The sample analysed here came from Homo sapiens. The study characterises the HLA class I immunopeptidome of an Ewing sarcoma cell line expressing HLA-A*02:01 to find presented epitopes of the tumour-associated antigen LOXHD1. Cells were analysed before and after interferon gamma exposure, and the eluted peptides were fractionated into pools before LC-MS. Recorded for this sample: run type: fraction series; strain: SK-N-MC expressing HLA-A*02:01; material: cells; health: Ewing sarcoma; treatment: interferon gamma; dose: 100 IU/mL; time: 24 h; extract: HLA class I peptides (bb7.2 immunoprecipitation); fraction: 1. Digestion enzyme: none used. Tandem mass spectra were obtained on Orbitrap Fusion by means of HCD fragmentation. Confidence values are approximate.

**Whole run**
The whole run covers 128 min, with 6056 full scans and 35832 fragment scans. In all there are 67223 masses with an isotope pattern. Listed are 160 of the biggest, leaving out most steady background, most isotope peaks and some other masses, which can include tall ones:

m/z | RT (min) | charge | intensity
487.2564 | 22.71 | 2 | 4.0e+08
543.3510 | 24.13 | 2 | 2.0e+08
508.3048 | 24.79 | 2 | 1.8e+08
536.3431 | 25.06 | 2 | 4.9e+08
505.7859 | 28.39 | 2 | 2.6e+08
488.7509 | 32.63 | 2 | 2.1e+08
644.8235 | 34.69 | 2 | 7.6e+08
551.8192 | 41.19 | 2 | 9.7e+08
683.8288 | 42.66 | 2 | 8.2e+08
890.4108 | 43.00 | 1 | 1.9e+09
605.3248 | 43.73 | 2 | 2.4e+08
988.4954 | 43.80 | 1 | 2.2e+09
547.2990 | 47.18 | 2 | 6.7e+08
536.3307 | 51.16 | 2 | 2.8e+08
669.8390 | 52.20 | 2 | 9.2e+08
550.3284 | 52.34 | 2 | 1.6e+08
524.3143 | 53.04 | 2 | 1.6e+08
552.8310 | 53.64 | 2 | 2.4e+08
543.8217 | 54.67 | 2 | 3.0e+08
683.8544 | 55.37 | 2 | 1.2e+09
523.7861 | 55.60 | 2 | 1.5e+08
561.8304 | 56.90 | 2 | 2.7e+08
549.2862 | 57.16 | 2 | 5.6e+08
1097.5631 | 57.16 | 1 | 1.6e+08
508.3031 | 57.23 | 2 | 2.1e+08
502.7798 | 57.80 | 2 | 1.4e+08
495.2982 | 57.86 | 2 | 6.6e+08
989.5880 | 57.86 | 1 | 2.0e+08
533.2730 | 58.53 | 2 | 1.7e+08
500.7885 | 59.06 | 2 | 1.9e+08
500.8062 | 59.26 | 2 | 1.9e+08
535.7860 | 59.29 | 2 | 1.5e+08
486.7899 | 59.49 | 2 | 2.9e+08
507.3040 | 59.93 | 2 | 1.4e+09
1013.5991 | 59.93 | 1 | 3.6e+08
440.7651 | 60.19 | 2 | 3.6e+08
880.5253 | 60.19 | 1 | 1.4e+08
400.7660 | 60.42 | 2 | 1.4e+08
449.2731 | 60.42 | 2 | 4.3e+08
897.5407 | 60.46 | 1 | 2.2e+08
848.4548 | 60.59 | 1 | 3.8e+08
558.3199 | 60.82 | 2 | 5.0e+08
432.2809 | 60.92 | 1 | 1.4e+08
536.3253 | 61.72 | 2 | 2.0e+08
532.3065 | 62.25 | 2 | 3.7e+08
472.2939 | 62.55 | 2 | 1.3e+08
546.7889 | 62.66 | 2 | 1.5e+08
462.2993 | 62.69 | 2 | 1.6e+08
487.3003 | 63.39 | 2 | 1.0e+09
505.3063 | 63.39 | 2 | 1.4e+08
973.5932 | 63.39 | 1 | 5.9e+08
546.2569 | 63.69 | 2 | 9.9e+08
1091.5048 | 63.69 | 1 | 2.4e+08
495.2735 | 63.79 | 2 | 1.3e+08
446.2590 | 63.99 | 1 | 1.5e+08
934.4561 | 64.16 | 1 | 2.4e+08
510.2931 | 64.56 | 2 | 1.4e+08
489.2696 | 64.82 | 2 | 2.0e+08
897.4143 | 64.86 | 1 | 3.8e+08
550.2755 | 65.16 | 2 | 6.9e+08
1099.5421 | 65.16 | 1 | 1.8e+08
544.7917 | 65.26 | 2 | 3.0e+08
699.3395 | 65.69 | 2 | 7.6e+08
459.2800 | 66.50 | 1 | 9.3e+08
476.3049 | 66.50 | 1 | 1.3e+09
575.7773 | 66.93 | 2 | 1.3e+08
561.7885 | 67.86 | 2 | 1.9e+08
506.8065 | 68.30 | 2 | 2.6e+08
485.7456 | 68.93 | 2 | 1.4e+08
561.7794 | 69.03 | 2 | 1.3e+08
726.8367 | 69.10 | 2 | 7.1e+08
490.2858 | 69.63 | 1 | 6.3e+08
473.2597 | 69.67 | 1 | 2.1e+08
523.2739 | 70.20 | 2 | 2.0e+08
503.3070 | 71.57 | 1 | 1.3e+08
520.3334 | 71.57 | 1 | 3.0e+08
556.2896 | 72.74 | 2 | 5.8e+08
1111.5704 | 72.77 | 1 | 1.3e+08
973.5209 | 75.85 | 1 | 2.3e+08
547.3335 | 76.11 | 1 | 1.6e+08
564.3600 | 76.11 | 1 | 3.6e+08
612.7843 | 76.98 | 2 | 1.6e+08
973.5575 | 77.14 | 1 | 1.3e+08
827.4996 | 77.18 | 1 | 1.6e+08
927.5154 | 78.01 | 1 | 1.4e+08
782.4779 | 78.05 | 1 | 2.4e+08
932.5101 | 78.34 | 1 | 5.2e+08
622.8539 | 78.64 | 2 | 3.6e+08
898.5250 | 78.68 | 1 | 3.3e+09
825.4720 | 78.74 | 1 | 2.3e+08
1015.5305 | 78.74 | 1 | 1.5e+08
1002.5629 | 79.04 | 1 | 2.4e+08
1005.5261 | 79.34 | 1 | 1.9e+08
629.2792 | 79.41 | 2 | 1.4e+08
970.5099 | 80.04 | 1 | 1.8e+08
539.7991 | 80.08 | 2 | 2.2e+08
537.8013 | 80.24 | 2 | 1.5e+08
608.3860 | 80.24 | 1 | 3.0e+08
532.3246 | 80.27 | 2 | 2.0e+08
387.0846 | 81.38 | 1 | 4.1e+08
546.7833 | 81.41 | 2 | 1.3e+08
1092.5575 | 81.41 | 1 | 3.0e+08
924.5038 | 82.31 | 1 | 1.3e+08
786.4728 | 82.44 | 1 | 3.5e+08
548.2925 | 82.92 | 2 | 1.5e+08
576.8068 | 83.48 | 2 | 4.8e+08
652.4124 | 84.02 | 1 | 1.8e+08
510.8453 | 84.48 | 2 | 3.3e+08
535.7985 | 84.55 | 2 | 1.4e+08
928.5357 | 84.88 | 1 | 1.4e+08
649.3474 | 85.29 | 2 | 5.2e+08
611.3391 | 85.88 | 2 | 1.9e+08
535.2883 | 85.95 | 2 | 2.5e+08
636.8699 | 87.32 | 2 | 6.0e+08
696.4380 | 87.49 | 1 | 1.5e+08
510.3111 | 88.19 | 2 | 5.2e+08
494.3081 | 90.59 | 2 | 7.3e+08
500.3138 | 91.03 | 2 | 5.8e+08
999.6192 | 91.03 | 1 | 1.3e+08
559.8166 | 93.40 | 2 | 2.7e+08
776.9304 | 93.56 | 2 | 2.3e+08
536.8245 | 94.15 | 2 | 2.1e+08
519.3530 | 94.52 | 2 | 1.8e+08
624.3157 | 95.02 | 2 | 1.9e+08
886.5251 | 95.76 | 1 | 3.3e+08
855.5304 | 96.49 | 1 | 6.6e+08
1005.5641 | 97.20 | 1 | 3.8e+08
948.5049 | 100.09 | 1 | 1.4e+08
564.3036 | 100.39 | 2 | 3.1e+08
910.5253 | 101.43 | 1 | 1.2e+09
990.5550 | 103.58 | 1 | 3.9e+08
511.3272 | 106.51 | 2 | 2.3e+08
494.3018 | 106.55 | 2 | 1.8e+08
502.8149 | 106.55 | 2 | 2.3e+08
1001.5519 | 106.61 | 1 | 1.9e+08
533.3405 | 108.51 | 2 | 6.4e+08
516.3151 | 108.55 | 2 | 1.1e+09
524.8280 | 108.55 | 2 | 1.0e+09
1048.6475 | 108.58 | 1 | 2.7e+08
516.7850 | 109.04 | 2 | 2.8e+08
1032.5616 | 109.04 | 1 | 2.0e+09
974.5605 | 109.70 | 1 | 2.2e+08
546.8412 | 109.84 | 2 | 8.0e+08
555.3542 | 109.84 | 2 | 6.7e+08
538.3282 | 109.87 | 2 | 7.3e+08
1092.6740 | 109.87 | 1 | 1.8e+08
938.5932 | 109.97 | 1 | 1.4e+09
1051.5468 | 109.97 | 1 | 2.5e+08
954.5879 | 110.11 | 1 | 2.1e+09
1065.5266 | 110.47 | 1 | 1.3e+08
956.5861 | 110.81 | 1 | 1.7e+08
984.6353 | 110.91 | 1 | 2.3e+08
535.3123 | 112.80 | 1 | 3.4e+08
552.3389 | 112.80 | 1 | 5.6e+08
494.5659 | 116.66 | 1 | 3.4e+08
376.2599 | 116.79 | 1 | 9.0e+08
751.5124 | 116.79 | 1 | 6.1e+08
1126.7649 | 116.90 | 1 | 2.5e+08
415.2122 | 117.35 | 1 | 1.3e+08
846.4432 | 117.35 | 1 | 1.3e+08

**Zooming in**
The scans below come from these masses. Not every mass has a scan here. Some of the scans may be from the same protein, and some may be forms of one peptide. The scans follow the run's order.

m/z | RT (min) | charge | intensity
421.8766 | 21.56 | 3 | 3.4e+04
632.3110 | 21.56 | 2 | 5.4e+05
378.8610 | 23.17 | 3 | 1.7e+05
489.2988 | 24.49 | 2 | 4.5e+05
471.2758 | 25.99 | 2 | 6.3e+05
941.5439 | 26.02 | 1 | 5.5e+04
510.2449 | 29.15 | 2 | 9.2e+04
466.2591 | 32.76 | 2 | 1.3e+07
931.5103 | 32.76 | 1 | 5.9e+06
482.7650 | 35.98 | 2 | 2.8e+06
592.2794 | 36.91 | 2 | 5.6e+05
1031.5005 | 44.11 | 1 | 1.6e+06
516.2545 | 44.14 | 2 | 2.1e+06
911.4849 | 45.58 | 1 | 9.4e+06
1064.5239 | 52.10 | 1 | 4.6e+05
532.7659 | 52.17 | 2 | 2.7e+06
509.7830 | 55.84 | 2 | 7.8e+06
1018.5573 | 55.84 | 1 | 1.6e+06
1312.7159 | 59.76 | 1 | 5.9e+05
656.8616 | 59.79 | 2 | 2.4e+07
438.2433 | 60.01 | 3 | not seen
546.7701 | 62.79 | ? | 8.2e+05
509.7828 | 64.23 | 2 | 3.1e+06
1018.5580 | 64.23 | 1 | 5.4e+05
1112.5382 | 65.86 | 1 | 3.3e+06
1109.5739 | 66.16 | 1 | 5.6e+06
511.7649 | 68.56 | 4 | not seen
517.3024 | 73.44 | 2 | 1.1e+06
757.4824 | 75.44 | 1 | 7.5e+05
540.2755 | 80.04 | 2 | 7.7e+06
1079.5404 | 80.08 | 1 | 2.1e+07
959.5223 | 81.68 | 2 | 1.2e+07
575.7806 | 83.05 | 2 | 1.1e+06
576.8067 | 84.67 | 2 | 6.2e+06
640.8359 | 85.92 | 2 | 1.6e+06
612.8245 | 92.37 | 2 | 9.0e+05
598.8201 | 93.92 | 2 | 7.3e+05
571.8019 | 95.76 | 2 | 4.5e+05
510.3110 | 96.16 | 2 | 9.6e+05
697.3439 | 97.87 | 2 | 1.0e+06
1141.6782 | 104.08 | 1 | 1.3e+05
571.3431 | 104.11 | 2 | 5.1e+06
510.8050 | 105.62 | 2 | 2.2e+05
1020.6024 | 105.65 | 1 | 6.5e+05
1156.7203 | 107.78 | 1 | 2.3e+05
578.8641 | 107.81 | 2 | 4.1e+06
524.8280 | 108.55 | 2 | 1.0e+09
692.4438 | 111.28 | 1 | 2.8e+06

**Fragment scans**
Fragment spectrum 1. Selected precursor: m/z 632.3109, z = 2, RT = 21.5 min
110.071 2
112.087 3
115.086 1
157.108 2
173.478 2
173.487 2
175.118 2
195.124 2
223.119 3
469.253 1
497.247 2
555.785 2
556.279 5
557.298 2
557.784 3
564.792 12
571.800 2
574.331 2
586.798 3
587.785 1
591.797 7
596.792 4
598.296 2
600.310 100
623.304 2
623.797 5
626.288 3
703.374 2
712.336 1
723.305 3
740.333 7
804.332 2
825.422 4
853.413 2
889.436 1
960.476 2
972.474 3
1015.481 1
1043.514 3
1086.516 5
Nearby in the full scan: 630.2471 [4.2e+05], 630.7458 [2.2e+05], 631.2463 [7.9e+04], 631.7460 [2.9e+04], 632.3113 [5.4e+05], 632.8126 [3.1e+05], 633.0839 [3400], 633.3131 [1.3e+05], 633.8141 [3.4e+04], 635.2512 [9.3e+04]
Possible identities: {"RM(+15.99)QEENITRA": "90%"}
What each peak is: 112.087: imm. R-NH3, 497.247: b4-CH4SO, 574.331: y5, 587.785: b9 2+, 600.310: parent-CH4SO 2+, 623.304: parent-H2O 2+, 623.797: parent-NH3 2+, 626.288: b5-CH4SO, 703.374: y6, 740.333: b6-CH4SO, 804.332: b6, 853.413: b7-CH4SO, 960.476: y8, 1043.514: y9-CH4SO

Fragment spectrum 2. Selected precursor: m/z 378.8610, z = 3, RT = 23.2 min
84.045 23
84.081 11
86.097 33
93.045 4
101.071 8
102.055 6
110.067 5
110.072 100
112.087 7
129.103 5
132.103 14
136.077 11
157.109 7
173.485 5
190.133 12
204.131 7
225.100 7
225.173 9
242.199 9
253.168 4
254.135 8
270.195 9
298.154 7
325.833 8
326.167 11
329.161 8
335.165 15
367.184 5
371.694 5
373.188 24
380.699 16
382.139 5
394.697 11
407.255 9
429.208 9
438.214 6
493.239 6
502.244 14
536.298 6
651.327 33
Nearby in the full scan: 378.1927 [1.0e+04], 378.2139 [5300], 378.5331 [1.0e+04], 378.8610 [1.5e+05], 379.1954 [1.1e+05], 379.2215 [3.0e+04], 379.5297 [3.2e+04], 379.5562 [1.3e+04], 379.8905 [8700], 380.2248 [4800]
Possible identities: none found

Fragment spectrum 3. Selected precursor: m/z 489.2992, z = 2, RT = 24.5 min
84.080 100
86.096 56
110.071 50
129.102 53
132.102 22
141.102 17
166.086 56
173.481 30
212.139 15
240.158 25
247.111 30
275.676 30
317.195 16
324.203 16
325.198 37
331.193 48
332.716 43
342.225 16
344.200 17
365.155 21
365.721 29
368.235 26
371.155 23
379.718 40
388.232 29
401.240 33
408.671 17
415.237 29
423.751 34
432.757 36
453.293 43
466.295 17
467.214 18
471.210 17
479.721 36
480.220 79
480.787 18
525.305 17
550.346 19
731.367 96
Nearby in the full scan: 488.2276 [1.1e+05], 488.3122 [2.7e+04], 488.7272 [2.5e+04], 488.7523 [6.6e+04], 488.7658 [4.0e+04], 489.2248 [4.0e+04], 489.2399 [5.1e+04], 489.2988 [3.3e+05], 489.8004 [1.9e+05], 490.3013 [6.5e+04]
Possible identities: {"APRKPPQAL": "90%"}
What each peak is: 84.080: imm. K-NH3, 86.096: imm. L/I, 132.102: y1, 141.102: a2, 275.676: b5 2+, 324.203: b6 2+, 325.198: b3, 379.718: b7-NH3 2+, 388.232: b7 2+, 415.237: b8-NH3 2+, 423.751: b8 2+, 453.293: b4, 480.787: parent-NH3 2+, 525.305: y5, 550.346: b5

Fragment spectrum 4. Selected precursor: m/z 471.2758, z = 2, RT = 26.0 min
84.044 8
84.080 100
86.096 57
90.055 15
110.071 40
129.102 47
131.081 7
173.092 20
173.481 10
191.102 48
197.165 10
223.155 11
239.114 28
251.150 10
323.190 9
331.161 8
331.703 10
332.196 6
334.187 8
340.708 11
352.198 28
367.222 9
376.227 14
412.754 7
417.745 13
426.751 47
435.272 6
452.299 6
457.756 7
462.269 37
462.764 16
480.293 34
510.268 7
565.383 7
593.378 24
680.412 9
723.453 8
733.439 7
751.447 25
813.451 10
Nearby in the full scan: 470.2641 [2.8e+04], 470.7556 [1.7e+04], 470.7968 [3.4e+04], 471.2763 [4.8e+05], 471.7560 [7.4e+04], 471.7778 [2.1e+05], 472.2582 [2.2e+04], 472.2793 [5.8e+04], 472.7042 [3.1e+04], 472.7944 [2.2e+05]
Possible identities: {"KLTHISATA": "99%"}
What each peak is: 84.080: imm. K-NH3, 86.096: imm. L/I, 90.055: y1, 110.071: imm. H, 173.092: y2-H2O, 191.102: y2, 223.155: int. HI-CO, 239.114: int. TH, 251.150: int. HI, 331.161: y4-H2O, 331.703: b6-H2O 2+, 332.196: b6-NH3 2+, 334.187: int. LTH-H2O, 340.708: b6 2+, 352.198: int. LTH, 367.222: b7-H2O 2+, 376.227: b7 2+, 417.745: b8-H2O 2+, 426.751: b8 2+, 452.299: a4, 462.269: parent-H2O 2+, 462.764: parent-NH3 2+, 480.293: b4, 565.383: a5, 593.378: b5, 680.412: b6, 723.453: a7, 733.439: b7-H2O, 751.447: b7, 813.451: y8

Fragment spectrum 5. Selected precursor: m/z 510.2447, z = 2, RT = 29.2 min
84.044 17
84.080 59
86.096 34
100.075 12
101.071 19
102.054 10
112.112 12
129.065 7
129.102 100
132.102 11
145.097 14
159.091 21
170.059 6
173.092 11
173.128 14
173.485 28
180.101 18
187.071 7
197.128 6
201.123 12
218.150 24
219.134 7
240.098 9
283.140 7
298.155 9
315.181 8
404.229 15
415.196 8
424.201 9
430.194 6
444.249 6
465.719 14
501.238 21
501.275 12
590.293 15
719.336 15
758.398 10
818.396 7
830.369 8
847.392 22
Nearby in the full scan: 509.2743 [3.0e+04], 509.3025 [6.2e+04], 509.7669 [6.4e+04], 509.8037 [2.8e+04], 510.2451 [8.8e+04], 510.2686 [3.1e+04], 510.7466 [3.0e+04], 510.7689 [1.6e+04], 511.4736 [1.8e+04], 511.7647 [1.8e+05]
Possible identities: {"ATQEGEWKA": "98%"}
What each peak is: 84.044: imm. E-H2O, 84.080: imm. K-NH3, 101.071: imm. Q, 102.054: imm. E, 145.097: a2, 159.091: imm. W, 173.092: b2, 201.123: y2-NH3, 218.150: y2, 283.140: b3-H2O, 404.229: y3, 415.196: y7-H2O 2+, 424.201: y7 2+, 430.194: b4, 465.719: b8 2+, 501.238: parent-H2O 2+, 590.293: y5, 719.336: y6, 830.369: y7-NH3, 847.392: y7

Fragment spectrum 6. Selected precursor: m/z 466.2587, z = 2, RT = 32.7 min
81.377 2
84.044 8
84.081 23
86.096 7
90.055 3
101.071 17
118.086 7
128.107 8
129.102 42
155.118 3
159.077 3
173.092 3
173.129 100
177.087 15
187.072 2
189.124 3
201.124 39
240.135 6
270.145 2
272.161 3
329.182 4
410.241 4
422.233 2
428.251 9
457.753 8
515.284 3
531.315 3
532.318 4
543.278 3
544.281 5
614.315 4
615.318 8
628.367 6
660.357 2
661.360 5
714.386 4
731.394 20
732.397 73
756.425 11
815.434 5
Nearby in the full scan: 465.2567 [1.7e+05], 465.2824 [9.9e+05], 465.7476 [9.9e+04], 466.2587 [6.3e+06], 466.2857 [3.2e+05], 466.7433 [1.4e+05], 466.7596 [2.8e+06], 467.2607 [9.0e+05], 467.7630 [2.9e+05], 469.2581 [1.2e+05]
Possible identities: {"TVAEKVDAV": "99%"}
What each peak is: 84.044: imm. E-H2O, 84.081: imm. K-NH3, 118.086: y1, 173.129: a2, 189.124: y2, 201.124: b2, 272.161: b3, 329.182: int. AEK, 428.251: int. VAEK, 531.315: y5, 628.367: b6, 660.357: y6, 731.394: y7

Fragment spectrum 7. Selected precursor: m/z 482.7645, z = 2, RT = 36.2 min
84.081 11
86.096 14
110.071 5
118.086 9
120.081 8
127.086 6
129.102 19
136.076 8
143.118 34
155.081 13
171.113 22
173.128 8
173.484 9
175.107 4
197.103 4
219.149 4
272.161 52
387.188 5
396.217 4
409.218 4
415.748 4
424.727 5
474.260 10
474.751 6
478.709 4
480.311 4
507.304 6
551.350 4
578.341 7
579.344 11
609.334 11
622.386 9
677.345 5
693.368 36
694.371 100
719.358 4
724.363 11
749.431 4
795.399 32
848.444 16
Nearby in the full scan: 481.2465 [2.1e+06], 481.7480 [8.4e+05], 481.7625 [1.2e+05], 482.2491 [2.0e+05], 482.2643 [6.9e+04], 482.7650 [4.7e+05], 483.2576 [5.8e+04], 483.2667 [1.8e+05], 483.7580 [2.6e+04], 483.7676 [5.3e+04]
Possible identities: none found

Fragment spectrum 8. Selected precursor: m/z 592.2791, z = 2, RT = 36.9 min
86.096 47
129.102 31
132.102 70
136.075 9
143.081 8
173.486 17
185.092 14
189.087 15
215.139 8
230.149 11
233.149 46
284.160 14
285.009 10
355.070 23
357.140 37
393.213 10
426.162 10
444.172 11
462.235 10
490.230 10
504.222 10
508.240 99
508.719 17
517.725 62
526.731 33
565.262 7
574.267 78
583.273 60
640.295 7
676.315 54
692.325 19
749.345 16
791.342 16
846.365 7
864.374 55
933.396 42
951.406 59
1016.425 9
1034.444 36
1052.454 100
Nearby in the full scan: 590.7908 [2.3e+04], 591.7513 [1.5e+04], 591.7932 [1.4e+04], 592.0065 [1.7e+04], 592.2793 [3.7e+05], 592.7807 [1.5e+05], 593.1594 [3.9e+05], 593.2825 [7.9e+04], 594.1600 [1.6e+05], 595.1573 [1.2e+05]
Possible identities: {"KTYDPSGDSTL": "99%"}
What each peak is: 86.096: imm. L/I, 132.102: y1, 136.075: imm. Y, 185.092: int. PS, 189.087: int. ST, 215.139: y2-H2O, 230.149: b2, 233.149: y2, 357.140: int. DPSG, 393.213: b3, 444.172: int. PSGDS, 490.230: b4-H2O, 508.240: b4, 517.725: b10-H2O 2+, 526.731: b10 2+, 583.273: parent-H2O 2+, 676.315: y7, 692.325: b6, 749.345: b7, 791.342: y8, 846.365: b8-H2O, 864.374: b8, 933.396: b9-H2O, 951.406: b9, 1034.444: b10-H2O, 1052.454: b10

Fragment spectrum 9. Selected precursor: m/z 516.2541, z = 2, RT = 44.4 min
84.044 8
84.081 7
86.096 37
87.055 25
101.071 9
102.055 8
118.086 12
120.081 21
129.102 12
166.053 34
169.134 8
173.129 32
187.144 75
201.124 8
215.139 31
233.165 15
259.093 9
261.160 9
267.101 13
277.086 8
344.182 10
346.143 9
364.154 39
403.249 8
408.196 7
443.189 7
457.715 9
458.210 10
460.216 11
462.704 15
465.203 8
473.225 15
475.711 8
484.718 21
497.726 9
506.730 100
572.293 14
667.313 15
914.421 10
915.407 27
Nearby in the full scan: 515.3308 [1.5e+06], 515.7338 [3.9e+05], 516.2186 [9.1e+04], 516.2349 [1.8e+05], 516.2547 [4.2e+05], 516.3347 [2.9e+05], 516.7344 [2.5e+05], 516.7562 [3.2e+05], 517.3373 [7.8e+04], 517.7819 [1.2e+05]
Possible identities: {"TLEEVNNNV": "99%"}
What each peak is: 84.044: imm. E-H2O, 86.096: imm. L/I, 87.055: imm. N, 102.055: imm. E, 118.086: y1, 187.144: a2, 215.139: b2, 344.182: b3, 443.189: y4-NH3, 460.216: y4, 473.225: b4, 572.293: b5, 914.421: b8

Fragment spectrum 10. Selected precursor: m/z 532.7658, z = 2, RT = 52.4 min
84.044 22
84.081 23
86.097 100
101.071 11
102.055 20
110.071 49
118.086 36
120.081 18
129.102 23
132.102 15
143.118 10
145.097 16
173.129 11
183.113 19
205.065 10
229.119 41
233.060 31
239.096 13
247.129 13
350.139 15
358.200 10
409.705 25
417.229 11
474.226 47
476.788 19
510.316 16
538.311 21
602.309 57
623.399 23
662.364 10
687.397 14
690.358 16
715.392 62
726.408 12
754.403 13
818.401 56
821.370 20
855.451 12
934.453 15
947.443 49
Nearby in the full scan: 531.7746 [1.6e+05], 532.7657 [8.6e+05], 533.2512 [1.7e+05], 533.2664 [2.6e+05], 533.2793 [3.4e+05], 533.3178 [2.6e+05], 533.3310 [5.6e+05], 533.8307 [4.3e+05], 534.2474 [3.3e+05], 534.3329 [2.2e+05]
Possible identities: {"RM(+15.99)IGQICEV": "99%"}
What each peak is: 84.044: imm. E-H2O, 86.097: imm. L/I, 101.071: imm. Q, 102.055: imm. E, 118.086: y1, 205.065: int. CE-CO, 229.119: y2-H2O, 233.060: int. CE, 247.129: y2, 350.139: y3, 358.200: b6 2+, 409.705: b7 2+, 417.229: b3, 474.226: b8 2+, 538.311: b5-CH4SO, 602.309: b5, 687.397: a6, 715.392: b6, 754.403: b7-CH4SO, 818.401: b7, 947.443: b8

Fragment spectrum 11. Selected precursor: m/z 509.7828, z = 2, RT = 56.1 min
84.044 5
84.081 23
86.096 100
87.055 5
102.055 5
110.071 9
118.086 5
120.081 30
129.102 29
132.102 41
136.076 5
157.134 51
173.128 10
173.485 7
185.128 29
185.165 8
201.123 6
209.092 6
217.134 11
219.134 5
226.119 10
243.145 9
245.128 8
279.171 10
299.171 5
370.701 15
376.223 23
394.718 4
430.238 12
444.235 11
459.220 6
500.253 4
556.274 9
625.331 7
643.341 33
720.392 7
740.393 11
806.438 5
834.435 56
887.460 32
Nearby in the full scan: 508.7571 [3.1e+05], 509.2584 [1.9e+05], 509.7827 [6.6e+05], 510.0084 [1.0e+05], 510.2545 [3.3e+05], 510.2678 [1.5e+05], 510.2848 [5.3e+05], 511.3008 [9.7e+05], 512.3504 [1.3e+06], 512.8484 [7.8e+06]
Possible identities: {"ALNKSEPFL": "99%"}
What each peak is: 84.044: imm. E-H2O, 84.081: imm. K-NH3, 86.096: imm. L/I, 87.055: imm. N, 102.055: imm. E, 120.081: imm. F, 132.102: y1, 157.134: a2, 185.128: b2, 217.134: int. PF-CO, 243.145: int. NK, 245.128: int. PF, 279.171: y2, 299.171: b3, 370.701: b7 2+, 376.223: y3, 444.235: b8 2+, 459.220: int. NKSE, 625.331: b6-H2O, 643.341: b6, 720.392: y6, 740.393: b7, 834.435: y7, 887.460: b8

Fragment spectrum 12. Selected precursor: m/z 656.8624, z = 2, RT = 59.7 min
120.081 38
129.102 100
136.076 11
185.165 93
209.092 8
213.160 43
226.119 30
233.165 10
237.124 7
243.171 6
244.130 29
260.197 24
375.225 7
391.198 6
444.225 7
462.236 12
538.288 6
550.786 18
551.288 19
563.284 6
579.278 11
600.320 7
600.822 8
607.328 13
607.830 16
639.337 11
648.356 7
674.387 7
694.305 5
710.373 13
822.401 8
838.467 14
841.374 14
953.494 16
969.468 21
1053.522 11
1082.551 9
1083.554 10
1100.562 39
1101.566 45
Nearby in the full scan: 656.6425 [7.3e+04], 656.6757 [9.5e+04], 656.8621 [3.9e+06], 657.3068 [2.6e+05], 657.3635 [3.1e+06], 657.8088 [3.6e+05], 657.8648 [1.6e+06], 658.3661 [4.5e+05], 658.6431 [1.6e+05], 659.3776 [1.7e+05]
Possible identities: {"VLFDKATYDKL": "99%"}
What each peak is: 120.081: imm. F, 136.076: imm. Y, 185.165: a2, 213.160: b2, 243.171: y2-NH3, 244.130: int. DK, 260.197: y2, 375.225: y3, 391.198: int. FDK, 462.236: int. FDKA, 538.288: y4, 550.786: y9 2+, 551.288: y9 2+ 13C, 607.328: y10 2+, 607.830: y10 2+ 13C, 639.337: y5, 674.387: b6, 710.373: y6, 838.467: y7, 953.494: y8, 1053.522: b9, 1082.551: y9-H2O, 1083.554: y9-H2O 13C, 1100.562: y9, 1101.566: y9 13C

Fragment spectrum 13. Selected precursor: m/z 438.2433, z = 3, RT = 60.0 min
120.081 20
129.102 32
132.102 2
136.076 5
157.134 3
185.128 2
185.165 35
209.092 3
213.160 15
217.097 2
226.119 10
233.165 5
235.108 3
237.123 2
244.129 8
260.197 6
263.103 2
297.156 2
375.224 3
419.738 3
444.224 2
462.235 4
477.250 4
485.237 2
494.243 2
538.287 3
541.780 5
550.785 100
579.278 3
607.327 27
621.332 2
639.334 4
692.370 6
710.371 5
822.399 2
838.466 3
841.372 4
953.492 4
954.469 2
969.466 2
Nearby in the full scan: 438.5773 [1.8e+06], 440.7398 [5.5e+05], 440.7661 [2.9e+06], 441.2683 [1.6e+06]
Same neutral mass as scan 12, in a different charge state and at about the same time. The peaks in common include scan 12's y3, y4, y5, y6, y7, y8, y9 2+ and y10 2+.
Possible identities: {"VLFDKATYDKL": "99%"}
What each peak is: 120.081: imm. F, 132.102: y1, 136.076: imm. Y, 185.165: a2, 213.160: b2, 235.108: int. FD-CO, 244.129: int. DK, 260.197: y2, 263.103: int. FD, 375.224: y3, 419.738: y7 2+, 462.235: int. FDKA, 477.250: y8 2+, 538.287: y4, 541.780: y9-H2O 2+, 550.785: y9 2+, 607.327: y10 2+, 639.334: y5, 710.371: y6, 838.466: y7, 953.492: y8

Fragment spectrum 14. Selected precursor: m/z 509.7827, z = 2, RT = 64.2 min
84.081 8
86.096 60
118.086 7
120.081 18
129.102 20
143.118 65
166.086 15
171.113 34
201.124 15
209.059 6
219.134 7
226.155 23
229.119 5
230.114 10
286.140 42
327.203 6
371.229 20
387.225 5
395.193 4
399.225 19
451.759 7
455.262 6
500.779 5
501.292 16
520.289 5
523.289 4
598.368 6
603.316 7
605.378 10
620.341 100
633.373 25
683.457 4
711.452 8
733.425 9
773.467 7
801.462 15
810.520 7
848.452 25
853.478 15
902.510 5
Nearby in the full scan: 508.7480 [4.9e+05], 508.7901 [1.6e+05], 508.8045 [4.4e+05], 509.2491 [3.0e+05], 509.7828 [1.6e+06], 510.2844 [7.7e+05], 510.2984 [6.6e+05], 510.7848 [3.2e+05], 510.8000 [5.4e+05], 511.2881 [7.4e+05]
Possible identities: {"GLDIPKTQF": "99%"}
What each peak is: 84.081: imm. K-NH3, 86.096: imm. L/I, 120.081: imm. F, 143.118: a2, 166.086: y1, 171.113: b2, 201.124: int. LD-CO, 226.155: int. PK, 229.119: int. LD, 230.114: int. TQ, 286.140: b3, 327.203: int. PKT, 371.229: a4, 395.193: y3, 399.225: b4, 455.262: int. PKTQ, 500.779: parent-H2O 2+, 523.289: y4, 603.316: y5-NH3, 620.341: y5, 733.425: y6, 848.452: y7, 853.478: b8

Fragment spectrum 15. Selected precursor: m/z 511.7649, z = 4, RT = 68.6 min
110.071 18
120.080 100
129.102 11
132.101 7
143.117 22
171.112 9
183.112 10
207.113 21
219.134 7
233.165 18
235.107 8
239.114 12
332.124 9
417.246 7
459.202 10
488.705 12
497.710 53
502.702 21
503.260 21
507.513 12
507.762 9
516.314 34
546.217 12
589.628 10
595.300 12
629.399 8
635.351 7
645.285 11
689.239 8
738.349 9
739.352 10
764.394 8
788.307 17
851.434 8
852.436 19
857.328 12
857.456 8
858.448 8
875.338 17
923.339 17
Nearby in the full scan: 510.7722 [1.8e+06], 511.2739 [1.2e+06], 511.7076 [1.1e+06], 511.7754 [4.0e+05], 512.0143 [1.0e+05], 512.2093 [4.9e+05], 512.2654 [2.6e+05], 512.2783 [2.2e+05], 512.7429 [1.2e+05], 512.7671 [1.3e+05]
Possible identities: none found

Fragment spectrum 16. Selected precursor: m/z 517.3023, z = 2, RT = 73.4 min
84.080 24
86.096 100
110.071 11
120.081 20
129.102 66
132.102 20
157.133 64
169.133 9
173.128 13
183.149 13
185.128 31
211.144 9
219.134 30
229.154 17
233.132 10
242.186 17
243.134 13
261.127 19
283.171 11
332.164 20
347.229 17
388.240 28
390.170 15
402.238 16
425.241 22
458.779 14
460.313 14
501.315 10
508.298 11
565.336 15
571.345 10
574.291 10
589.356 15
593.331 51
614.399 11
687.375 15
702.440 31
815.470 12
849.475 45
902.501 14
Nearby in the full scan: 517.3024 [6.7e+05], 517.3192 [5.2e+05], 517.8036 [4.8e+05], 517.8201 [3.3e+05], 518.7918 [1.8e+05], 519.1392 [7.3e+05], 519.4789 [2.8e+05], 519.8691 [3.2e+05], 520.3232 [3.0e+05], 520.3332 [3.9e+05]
Possible identities: {"ALM(+15.99)LELKSL": "99%"}
What each peak is: 84.080: imm. K-NH3, 86.096: imm. L/I, 132.102: y1, 157.133: a2, 185.128: b2, 219.134: y2, 233.132: int. LM(+15.99)-CO, 242.186: int. LK, 243.134: int. LE, 261.127: int. LM(+15.99), 332.164: b3, 347.229: y3, 390.170: int. M(+15.99)LE, 425.241: y7 2+, 460.313: y4, 508.298: parent-H2O 2+, 571.345: y5-H2O, 574.291: b5, 589.356: y5, 687.375: b6, 702.440: y6, 815.470: b7, 849.475: y7, 902.501: b8

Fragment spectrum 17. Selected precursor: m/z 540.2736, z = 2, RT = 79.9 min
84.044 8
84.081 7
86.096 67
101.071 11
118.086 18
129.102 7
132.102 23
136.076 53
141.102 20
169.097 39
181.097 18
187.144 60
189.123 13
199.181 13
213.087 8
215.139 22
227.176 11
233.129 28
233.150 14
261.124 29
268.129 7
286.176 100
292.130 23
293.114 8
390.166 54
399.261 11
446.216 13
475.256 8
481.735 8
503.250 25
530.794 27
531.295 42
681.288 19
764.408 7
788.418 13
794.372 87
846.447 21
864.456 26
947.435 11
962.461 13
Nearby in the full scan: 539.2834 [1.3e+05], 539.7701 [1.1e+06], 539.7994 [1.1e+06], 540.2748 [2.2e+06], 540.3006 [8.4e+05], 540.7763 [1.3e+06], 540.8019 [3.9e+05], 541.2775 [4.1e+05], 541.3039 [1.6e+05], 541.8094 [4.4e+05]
Possible identities: {"YQPYEIPAV": "99%"}
What each peak is: 84.044: imm. E-H2O, 86.096: imm. L/I, 101.071: imm. Q, 118.086: y1, 136.076: imm. Y, 141.102: int. PA-CO, 169.097: int. PA, 189.123: y2, 233.129: int. PY-CO, 261.124: int. PY, 286.176: y3, 292.130: b2, 293.114: int. YE, 390.166: int. PYE, 399.261: y4, 503.250: int. PYEI, 681.288: b5, 788.418: y7, 794.372: b6, 962.461: b8

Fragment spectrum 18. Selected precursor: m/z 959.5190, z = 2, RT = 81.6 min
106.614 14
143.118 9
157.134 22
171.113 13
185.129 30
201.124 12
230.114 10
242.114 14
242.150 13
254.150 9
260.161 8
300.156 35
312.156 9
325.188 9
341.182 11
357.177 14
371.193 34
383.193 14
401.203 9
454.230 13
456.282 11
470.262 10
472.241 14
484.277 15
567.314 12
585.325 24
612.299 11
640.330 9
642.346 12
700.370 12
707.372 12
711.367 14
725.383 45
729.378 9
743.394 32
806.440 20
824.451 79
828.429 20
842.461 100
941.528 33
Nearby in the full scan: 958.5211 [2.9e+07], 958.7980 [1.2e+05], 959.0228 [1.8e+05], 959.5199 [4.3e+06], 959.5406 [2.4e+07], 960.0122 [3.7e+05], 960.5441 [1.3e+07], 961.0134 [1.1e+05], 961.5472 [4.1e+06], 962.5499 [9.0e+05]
Possible identities: none found

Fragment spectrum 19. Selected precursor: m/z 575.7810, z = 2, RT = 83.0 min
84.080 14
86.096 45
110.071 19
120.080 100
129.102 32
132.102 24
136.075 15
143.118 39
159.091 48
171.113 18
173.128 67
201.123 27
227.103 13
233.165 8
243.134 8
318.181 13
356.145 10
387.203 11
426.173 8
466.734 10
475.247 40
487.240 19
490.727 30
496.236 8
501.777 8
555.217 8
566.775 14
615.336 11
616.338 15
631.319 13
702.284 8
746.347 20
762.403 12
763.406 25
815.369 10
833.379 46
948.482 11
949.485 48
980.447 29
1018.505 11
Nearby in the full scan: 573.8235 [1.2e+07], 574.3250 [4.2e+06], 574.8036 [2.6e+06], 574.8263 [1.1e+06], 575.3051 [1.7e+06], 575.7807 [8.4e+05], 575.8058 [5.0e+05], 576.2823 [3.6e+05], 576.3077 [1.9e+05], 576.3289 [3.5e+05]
Possible identities: {"GLFSDGGHTFL": "99%"}
What each peak is: 86.096: imm. L/I, 110.071: imm. H, 120.080: imm. F, 132.102: y1, 143.118: a2, 171.113: b2, 318.181: b3, 387.203: b4-H2O, 490.727: y9 2+, 566.775: parent-H2O 2+, 631.319: y6, 746.347: y7, 815.369: y8-H2O, 833.379: y8, 980.447: y9
Another precursor seems to contribute: SLWFKPEEL (2+, m/z 574.80): 201.123: b2, 487.240: y4, 615.336: y5, 762.403: y6, 948.482: y7

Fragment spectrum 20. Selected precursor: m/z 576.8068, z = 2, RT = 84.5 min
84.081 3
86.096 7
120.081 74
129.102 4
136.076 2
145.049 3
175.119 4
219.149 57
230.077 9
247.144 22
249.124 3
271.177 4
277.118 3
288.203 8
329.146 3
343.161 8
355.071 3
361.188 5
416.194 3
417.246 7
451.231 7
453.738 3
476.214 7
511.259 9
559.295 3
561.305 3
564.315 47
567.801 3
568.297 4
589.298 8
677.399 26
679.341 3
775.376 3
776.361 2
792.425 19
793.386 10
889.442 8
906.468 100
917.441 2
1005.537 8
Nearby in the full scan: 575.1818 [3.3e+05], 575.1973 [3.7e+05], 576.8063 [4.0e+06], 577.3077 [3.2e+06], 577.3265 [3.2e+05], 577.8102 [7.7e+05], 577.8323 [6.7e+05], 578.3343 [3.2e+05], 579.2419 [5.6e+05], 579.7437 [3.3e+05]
Possible identities: {"FVNDIFERI": "99%"}
What each peak is: 86.096: imm. L/I, 120.081: imm. F, 219.149: a2, 230.077: int. ND, 247.144: b2, 249.124: int. FE-CO, 271.177: y2-NH3, 277.118: int. FE, 288.203: y2, 329.146: int. VND, 343.161: int. NDI, 361.188: b3, 417.246: y3, 453.738: y7 2+, 476.214: b4, 511.259: b8 2+, 561.305: a5, 564.315: y4, 567.801: parent-H2O 2+, 568.297: parent-NH3 2+, 589.298: b5, 677.399: y5, 792.425: y6, 889.442: y7-NH3, 906.468: y7, 1005.537: y8

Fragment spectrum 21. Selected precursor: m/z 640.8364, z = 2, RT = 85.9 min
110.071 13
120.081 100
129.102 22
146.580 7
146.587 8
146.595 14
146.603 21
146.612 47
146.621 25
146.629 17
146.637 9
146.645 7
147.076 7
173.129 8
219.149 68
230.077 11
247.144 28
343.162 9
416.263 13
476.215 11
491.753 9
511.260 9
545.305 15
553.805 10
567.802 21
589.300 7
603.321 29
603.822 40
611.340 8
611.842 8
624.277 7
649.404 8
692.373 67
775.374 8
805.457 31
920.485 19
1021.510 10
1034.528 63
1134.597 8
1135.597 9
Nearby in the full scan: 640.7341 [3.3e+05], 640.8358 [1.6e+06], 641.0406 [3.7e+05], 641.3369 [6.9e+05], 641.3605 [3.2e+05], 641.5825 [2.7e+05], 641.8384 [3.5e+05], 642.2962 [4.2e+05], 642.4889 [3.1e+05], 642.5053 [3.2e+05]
Against scan 20, the neutral mass is about 128.06 Da heavier. Recurring here: scan 20's b2, b4, b5 and b8 2+. Moved by the same mass: scan 20's y2 to 416.263 (y4 here), y3 to 545.305 (y5 here), y4 to 692.373 (y6 here), y5 to 805.457 (y7 here), y6 to 920.485 (y8 here).
Possible identities: {"FVNDIFERIAG": "99%"}
What each peak is: 120.081: imm. F, 147.076: y2, 219.149: a2, 230.077: int. ND, 247.144: b2, 343.162: int. NDI, 416.263: y4, 476.215: b4, 511.260: b8 2+, 545.305: y5, 567.802: b9 2+, 589.300: b5, 603.321: b10 2+, 603.822: b10 2+ 13C, 692.373: y6, 805.457: y7, 920.485: y8, 1021.510: b8, 1034.528: y9, 1134.597: b9, 1135.597: b9 13C

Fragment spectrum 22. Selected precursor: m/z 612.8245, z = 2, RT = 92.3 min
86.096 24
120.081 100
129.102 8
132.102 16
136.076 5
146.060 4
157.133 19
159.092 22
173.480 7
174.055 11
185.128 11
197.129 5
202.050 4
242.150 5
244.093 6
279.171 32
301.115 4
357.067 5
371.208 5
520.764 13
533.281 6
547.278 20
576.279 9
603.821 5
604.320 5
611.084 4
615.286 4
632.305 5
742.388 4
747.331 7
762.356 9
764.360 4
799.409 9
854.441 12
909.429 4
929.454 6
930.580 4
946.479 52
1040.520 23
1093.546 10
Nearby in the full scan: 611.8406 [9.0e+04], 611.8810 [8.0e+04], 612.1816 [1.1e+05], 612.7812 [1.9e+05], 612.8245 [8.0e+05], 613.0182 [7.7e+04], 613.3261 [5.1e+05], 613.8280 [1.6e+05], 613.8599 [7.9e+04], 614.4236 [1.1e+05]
Possible identities: {"ALWKNEGFFL": "99%"}
What each peak is: 86.096: imm. L/I, 120.081: imm. F, 132.102: y1, 157.133: a2, 159.092: imm. W, 185.128: b2, 244.093: int. NE, 279.171: y2, 301.115: int. NEG, 371.208: b3, 520.764: y8 2+, 547.278: b9 2+, 603.821: parent-H2O 2+, 604.320: parent-H2O 2+ 13C, 742.388: b6, 799.409: b7, 854.441: y7, 929.454: b8-NH3, 946.479: b8, 1040.520: y8, 1093.546: b9

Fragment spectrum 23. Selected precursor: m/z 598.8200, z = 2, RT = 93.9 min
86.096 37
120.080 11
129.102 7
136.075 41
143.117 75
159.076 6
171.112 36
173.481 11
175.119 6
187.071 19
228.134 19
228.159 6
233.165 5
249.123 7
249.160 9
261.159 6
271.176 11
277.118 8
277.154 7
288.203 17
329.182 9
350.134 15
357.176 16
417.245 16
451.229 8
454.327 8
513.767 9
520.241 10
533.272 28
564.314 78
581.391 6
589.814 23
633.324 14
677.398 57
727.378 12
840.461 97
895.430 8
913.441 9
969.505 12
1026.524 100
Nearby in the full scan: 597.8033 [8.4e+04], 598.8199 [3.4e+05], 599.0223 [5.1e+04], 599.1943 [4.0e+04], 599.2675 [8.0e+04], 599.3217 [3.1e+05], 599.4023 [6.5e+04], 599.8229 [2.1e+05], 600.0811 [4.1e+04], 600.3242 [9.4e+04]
Possible identities: {"GLGEYLFERL": "99%"}
What each peak is: 86.096: imm. L/I, 120.080: imm. F, 136.075: imm. Y, 143.117: a2, 159.076: int. GE-CO, 171.112: b2, 187.071: int. GE, 228.134: b3, 233.165: int. LF-CO, 249.123: int. FE-CO, 249.160: int. YL-CO, 261.159: int. LF, 271.176: y2-NH3, 277.118: int. FE, 277.154: int. YL, 288.203: y2, 329.182: a4, 350.134: int. GEY, 357.176: b4, 417.245: y3, 513.767: y8 2+, 520.241: b5, 533.272: b9 2+, 564.314: y4, 589.814: parent-H2O 2+, 633.324: b6, 677.398: y5, 840.461: y6, 969.505: y7, 1026.524: y8

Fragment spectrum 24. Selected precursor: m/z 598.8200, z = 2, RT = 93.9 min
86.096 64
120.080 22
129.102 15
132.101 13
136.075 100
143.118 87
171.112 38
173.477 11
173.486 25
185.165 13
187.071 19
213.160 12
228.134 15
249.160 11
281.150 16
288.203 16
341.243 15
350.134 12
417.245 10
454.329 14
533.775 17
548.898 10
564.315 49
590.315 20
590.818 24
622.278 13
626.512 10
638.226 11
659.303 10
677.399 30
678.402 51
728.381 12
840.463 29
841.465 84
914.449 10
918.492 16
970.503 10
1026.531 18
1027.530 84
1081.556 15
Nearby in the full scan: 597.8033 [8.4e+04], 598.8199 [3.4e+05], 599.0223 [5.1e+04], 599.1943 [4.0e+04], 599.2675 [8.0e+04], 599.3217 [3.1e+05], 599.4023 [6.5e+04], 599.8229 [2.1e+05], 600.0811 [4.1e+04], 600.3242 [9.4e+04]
Same precursor as scan 23 and at about the same time. Recurring here: that scan's b2, b3, y2, y3, y4, y5, y6 and y8.
Possible identities: {"GLGEYLFERL": "99%"}
What each peak is: 86.096: imm. L/I, 120.080: imm. F, 132.101: y1, 136.075: imm. Y, 143.118: a2, 171.112: b2, 187.071: int. GE, 228.134: b3, 288.203: y2, 350.134: int. GEY, 417.245: y3, 564.315: y4, 677.399: y5, 840.463: y6, 1026.531: y8

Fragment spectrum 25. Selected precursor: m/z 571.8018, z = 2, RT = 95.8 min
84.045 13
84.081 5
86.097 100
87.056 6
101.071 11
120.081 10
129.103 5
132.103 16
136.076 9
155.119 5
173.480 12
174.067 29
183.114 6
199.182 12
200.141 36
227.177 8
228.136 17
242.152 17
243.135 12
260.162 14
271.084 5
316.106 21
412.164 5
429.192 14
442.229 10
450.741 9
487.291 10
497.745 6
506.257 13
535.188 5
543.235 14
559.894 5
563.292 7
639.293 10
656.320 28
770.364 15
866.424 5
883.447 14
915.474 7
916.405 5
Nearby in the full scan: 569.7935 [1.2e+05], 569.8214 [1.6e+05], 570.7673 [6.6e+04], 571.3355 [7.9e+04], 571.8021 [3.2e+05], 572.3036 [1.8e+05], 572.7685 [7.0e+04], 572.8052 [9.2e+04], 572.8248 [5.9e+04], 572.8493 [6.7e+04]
Possible identities: no confident match

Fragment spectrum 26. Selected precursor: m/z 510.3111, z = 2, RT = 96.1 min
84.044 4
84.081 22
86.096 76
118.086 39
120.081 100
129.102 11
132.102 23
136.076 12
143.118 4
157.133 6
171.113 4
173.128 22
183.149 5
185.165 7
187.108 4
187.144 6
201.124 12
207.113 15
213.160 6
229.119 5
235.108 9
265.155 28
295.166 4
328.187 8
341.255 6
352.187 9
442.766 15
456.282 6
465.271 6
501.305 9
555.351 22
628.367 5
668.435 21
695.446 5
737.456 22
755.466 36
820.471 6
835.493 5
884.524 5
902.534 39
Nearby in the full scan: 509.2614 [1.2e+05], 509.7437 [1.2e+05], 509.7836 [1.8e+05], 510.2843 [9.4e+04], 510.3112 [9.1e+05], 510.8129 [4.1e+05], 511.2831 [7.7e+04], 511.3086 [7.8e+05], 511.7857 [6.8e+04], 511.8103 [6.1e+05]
Possible identities: {"KVLDVLSFV": "99%"}
What each peak is: 84.081: imm. K-NH3, 86.096: imm. L/I, 118.086: y1, 120.081: imm. F, 173.128: int. LS-CO, 185.165: int. VL-CO, 201.124: int. LS, 207.113: int. SF-CO, 213.160: int. VL, 229.119: int. LD, 235.108: int. SF, 265.155: y2, 328.187: int. VLD, 341.255: b3, 352.187: y3, 442.766: b8-H2O 2+, 456.282: b4, 465.271: y4, 501.305: parent-H2O 2+, 555.351: b5, 668.435: b6, 737.456: b7-H2O, 755.466: b7, 884.524: b8-H2O, 902.534: b8

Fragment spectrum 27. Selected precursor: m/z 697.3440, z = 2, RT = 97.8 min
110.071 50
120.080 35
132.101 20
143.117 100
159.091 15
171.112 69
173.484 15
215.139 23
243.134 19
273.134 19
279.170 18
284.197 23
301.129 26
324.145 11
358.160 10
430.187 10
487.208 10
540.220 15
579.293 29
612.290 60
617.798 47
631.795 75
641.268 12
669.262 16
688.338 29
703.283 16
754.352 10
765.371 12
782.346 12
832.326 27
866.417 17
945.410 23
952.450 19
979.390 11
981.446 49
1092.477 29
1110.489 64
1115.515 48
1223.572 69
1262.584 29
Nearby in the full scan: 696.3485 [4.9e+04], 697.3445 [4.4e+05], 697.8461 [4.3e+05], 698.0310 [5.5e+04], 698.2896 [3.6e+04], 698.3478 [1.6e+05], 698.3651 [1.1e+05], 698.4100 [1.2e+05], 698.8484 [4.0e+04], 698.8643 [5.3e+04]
Possible identities: {"AVIEDTWHYFL": "99%"}
What each peak is: 110.071: imm. H, 120.080: imm. F, 132.101: y1, 143.117: a2, 159.091: imm. W, 171.112: b2, 215.139: int. IE-CO, 243.134: int. IE, 273.134: int. HY-CO, 279.170: y2, 284.197: b3, 301.129: int. HY, 324.145: int. WH, 358.160: int. IED, 487.208: int. WHY, 540.220: int. DTWH, 579.293: y4, 612.290: y9 2+, 631.795: b10 2+, 688.338: parent-H2O 2+, 765.371: y5, 866.417: y6, 952.450: b8, 981.446: y7, 1092.477: y8-H2O, 1110.489: y8, 1115.515: b9, 1223.572: y9, 1262.584: b10

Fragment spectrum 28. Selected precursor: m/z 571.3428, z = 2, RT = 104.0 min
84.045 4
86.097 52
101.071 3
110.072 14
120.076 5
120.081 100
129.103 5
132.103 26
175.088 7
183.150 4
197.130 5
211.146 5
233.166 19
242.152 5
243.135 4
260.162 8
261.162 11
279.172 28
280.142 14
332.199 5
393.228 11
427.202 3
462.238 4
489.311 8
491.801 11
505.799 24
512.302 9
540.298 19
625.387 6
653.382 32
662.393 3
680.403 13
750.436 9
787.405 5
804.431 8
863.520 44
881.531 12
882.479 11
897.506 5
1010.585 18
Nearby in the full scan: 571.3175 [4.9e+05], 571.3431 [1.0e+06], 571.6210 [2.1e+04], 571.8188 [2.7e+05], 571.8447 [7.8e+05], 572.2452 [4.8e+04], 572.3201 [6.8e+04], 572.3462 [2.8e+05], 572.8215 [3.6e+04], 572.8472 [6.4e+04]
Possible identities: {"FLAAHIPLFL": "99%"}
What each peak is: 86.097: imm. L/I, 110.072: imm. H, 120.081: imm. F, 132.103: y1, 183.150: int. IP-CO, 211.146: int. IP, 233.166: a2, 261.162: b2, 279.172: y2, 280.142: int. AAH, 332.199: b3, 393.228: int. LAAH, 489.311: y4, 505.799: b9 2+, 512.302: a5, 540.298: b5, 625.387: a6, 653.382: b6, 750.436: b7, 863.520: b8, 881.531: y8, 1010.585: b9

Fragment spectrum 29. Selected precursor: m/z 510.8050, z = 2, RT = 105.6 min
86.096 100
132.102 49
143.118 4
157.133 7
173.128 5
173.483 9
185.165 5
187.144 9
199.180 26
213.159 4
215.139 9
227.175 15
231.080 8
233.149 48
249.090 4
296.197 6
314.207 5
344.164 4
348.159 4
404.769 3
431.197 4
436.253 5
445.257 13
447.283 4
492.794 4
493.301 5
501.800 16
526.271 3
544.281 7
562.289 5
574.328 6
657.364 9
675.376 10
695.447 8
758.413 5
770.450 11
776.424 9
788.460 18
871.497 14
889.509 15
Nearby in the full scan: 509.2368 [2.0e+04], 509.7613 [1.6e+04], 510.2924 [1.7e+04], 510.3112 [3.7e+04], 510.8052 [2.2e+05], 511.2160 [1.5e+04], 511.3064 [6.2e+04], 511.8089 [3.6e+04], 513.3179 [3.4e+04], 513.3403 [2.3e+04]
Possible identities: {"LLSLM(+15.99)TLTL": "95%"}
What each peak is: 86.096: imm. L/I, 132.102: y1, 199.180: a2, 215.139: y2-H2O, 227.175: b2, 231.080: int. M(+15.99)T-H2O, 233.149: y2, 249.090: int. M(+15.99)T, 296.197: b3-H2O, 314.207: b3, 348.159: int. SLM(+15.99), 447.283: y4, 501.800: parent-H2O 2+, 574.328: b5, 657.364: b6-H2O, 675.376: b6, 770.450: b7-H2O, 776.424: y7-H2O, 788.460: b7, 871.497: b8-H2O, 889.509: b8

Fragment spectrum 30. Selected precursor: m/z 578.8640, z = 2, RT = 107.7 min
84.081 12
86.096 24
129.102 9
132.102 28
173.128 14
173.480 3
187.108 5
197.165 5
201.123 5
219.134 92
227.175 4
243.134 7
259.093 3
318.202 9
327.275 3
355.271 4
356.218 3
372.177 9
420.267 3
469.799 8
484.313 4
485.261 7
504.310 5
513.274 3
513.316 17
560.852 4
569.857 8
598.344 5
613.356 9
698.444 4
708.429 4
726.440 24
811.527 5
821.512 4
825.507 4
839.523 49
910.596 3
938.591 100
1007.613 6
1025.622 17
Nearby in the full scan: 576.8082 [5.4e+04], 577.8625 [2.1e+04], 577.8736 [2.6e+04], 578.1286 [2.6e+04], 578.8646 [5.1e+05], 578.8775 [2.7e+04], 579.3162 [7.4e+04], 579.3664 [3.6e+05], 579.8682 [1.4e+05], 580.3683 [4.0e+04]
Possible identities: {"KLLEELLVSL": "99%"}
What each peak is: 84.081: imm. K-NH3, 86.096: imm. L/I, 132.102: y1, 187.108: int. VS, 201.123: y2-H2O, 219.134: y2, 227.175: int. LL, 243.134: int. LE, 259.093: int. EE, 318.202: y3, 327.275: a3, 355.271: b3, 356.218: int. LLE, 372.177: int. LEE, 420.267: b7 2+, 469.799: b8 2+, 484.313: b4, 485.261: int. LLEE, 504.310: b9-H2O 2+, 513.316: b9 2+, 569.857: parent-H2O 2+, 613.356: b5, 698.444: a6, 708.429: b6-H2O, 726.440: b6, 811.527: a7, 821.512: b7-H2O, 839.523: b7, 910.596: a8, 938.591: b8, 1007.613: b9-H2O, 1025.622: b9

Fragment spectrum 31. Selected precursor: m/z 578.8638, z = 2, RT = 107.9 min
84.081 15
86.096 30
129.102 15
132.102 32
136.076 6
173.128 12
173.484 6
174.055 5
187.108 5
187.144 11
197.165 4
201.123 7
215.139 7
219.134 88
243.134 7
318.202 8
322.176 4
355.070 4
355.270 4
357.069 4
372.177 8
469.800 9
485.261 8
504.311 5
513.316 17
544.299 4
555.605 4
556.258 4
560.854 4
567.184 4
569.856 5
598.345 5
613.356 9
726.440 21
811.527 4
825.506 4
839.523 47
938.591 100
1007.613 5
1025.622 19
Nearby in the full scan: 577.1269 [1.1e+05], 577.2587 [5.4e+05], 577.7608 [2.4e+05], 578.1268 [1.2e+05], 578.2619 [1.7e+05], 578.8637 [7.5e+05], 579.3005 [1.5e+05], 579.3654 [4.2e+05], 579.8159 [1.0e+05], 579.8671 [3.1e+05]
Same precursor as scan 30 and at about the same time. The peaks in common include that scan's b7, b8, b8 2+, b9, b9 2+, y1, y2 and y3.
Possible identities: {"KLLEELLVSL": "99%"}
What each peak is: 84.081: imm. K-NH3, 86.096: imm. L/I, 132.102: y1, 187.108: int. VS, 201.123: y2-H2O, 215.139: int. LE-CO, 219.134: y2, 243.134: int. LE, 318.202: y3, 355.270: b3, 372.177: int. LEE, 469.800: b8 2+, 485.261: int. LLEE, 504.311: b9-H2O 2+, 513.316: b9 2+, 569.856: parent-H2O 2+, 613.356: b5, 726.440: b6, 811.527: a7, 839.523: b7, 938.591: b8, 1007.613: b9-H2O, 1025.622: b9

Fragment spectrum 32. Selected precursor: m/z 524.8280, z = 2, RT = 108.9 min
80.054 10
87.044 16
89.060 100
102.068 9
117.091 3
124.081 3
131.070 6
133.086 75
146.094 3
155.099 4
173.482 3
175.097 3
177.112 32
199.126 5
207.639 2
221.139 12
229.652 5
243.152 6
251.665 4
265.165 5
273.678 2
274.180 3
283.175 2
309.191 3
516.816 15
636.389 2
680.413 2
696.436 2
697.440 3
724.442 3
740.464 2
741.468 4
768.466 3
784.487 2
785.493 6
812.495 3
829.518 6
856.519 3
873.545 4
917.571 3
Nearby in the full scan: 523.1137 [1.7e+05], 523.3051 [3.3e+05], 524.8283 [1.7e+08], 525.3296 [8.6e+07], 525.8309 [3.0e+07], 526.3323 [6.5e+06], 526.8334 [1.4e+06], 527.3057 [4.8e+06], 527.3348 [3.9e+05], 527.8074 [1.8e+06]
Possible identities: none found

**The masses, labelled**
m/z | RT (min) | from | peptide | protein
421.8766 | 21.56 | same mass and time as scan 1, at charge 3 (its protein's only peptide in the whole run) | RM(+15.99)QEENITRA | POLR2E (rests on one peptide)
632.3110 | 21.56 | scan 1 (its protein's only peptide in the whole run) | RM(+15.99)QEENITRA | POLR2E (rests on one peptide)
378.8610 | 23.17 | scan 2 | unknown | -
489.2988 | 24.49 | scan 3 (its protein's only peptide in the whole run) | APRKPPQAL | RTKN (rests on one peptide)
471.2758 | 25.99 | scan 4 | KLTHISATA | TSC2
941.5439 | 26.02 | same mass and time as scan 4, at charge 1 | KLTHISATA | TSC2
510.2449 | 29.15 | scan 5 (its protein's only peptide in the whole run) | ATQEGEWKA | NOP14 (rests on one peptide)
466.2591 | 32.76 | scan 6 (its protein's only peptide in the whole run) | TVAEKVDAV | BRCC3 (rests on one peptide)
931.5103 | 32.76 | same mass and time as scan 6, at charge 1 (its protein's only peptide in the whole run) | TVAEKVDAV | BRCC3 (rests on one peptide)
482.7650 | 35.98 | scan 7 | unknown | -
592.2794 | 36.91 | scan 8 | KTYDPSGDSTL | NOP58
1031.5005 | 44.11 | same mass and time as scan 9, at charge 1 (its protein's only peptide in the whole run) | TLEEVNNNV | GGA3 (rests on one peptide)
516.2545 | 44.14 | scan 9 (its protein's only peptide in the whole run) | TLEEVNNNV | GGA3 (rests on one peptide)
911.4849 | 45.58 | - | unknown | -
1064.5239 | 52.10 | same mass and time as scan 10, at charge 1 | RM(+15.99)IGQICEV | TSC2
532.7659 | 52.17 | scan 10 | RM(+15.99)IGQICEV | TSC2
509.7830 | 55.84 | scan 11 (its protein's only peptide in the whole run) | ALNKSEPFL | WWTR1 (rests on one peptide)
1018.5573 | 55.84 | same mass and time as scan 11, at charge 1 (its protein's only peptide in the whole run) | ALNKSEPFL | WWTR1 (rests on one peptide)
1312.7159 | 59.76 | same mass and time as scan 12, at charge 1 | VLFDKATYDKL | RPS25
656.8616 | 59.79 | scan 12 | VLFDKATYDKL | RPS25
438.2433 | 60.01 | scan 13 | VLFDKATYDKL | RPS25
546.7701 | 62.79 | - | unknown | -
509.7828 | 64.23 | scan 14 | GLDIPKTQF | POLR1A
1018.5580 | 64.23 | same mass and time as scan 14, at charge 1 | GLDIPKTQF | POLR1A
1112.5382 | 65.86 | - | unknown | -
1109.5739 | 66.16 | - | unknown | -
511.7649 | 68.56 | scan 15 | unknown | -
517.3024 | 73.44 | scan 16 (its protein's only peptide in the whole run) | ALM(+15.99)LELKSL | UBE2R2 (rests on one peptide)
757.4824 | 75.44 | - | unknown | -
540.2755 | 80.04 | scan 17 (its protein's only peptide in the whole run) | YQPYEIPAV | MACIR (rests on one peptide)
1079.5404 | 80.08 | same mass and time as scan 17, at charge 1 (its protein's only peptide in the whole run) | YQPYEIPAV | MACIR (rests on one peptide)
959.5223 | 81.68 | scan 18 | unknown | -
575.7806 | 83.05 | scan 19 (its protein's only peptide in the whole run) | GLFSDGGHTFL | FAAH (rests on one peptide)
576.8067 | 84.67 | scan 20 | FVNDIFERI | H2BC5 (or a close relative)
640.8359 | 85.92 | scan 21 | FVNDIFERIAG | H2BC5 (or a close relative)
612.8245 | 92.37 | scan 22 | ALWKNEGFFL | POLR1A
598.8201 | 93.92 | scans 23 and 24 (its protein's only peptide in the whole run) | GLGEYLFERL | FTL (rests on one peptide)
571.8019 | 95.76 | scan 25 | unknown | -
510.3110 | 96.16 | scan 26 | KVLDVLSFV | TSC2
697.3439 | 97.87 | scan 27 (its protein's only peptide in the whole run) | AVIEDTWHYFL | MSMO1 (rests on one peptide)
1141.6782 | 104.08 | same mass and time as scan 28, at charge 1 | FLAAHIPLFL | CNOT9
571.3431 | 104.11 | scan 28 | FLAAHIPLFL | CNOT9
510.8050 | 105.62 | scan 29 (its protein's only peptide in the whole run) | LLSLM(+15.99)TLTL | MT-CYB (rests on one peptide)
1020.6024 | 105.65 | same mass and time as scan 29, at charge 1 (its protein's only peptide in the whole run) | LLSLM(+15.99)TLTL | MT-CYB (rests on one peptide)
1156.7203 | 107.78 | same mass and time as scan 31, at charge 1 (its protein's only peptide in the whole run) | KLLEELLVSL | BLZF1 (rests on one peptide)
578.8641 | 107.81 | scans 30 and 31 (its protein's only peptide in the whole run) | KLLEELLVSL | BLZF1 (rests on one peptide)
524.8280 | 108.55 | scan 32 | probably a PEG-type polymer or detergent, in a series 44.026 Da apart in neutral mass | -
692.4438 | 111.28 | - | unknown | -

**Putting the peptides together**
- Scans 4, 10 and 26: 3 peptides of Tuberin (TSC2, P49815). These scans cover residues 59-67, 464-472 and 829-837 of its 1807 residues.
- Scans 14 and 22: 2 peptides of DNA-directed RNA polymerase I subunit RPA1 (POLR1A, O95602). These scans cover residues 267-276 and 1023-1031 of its 1720 residues.
- Scans 20 and 21: 2 peptides of Histone H2B type 1-D (H2BC5, P58876). These scans cover residues 66-76 of its 126 residues. Each could also come from a close relative.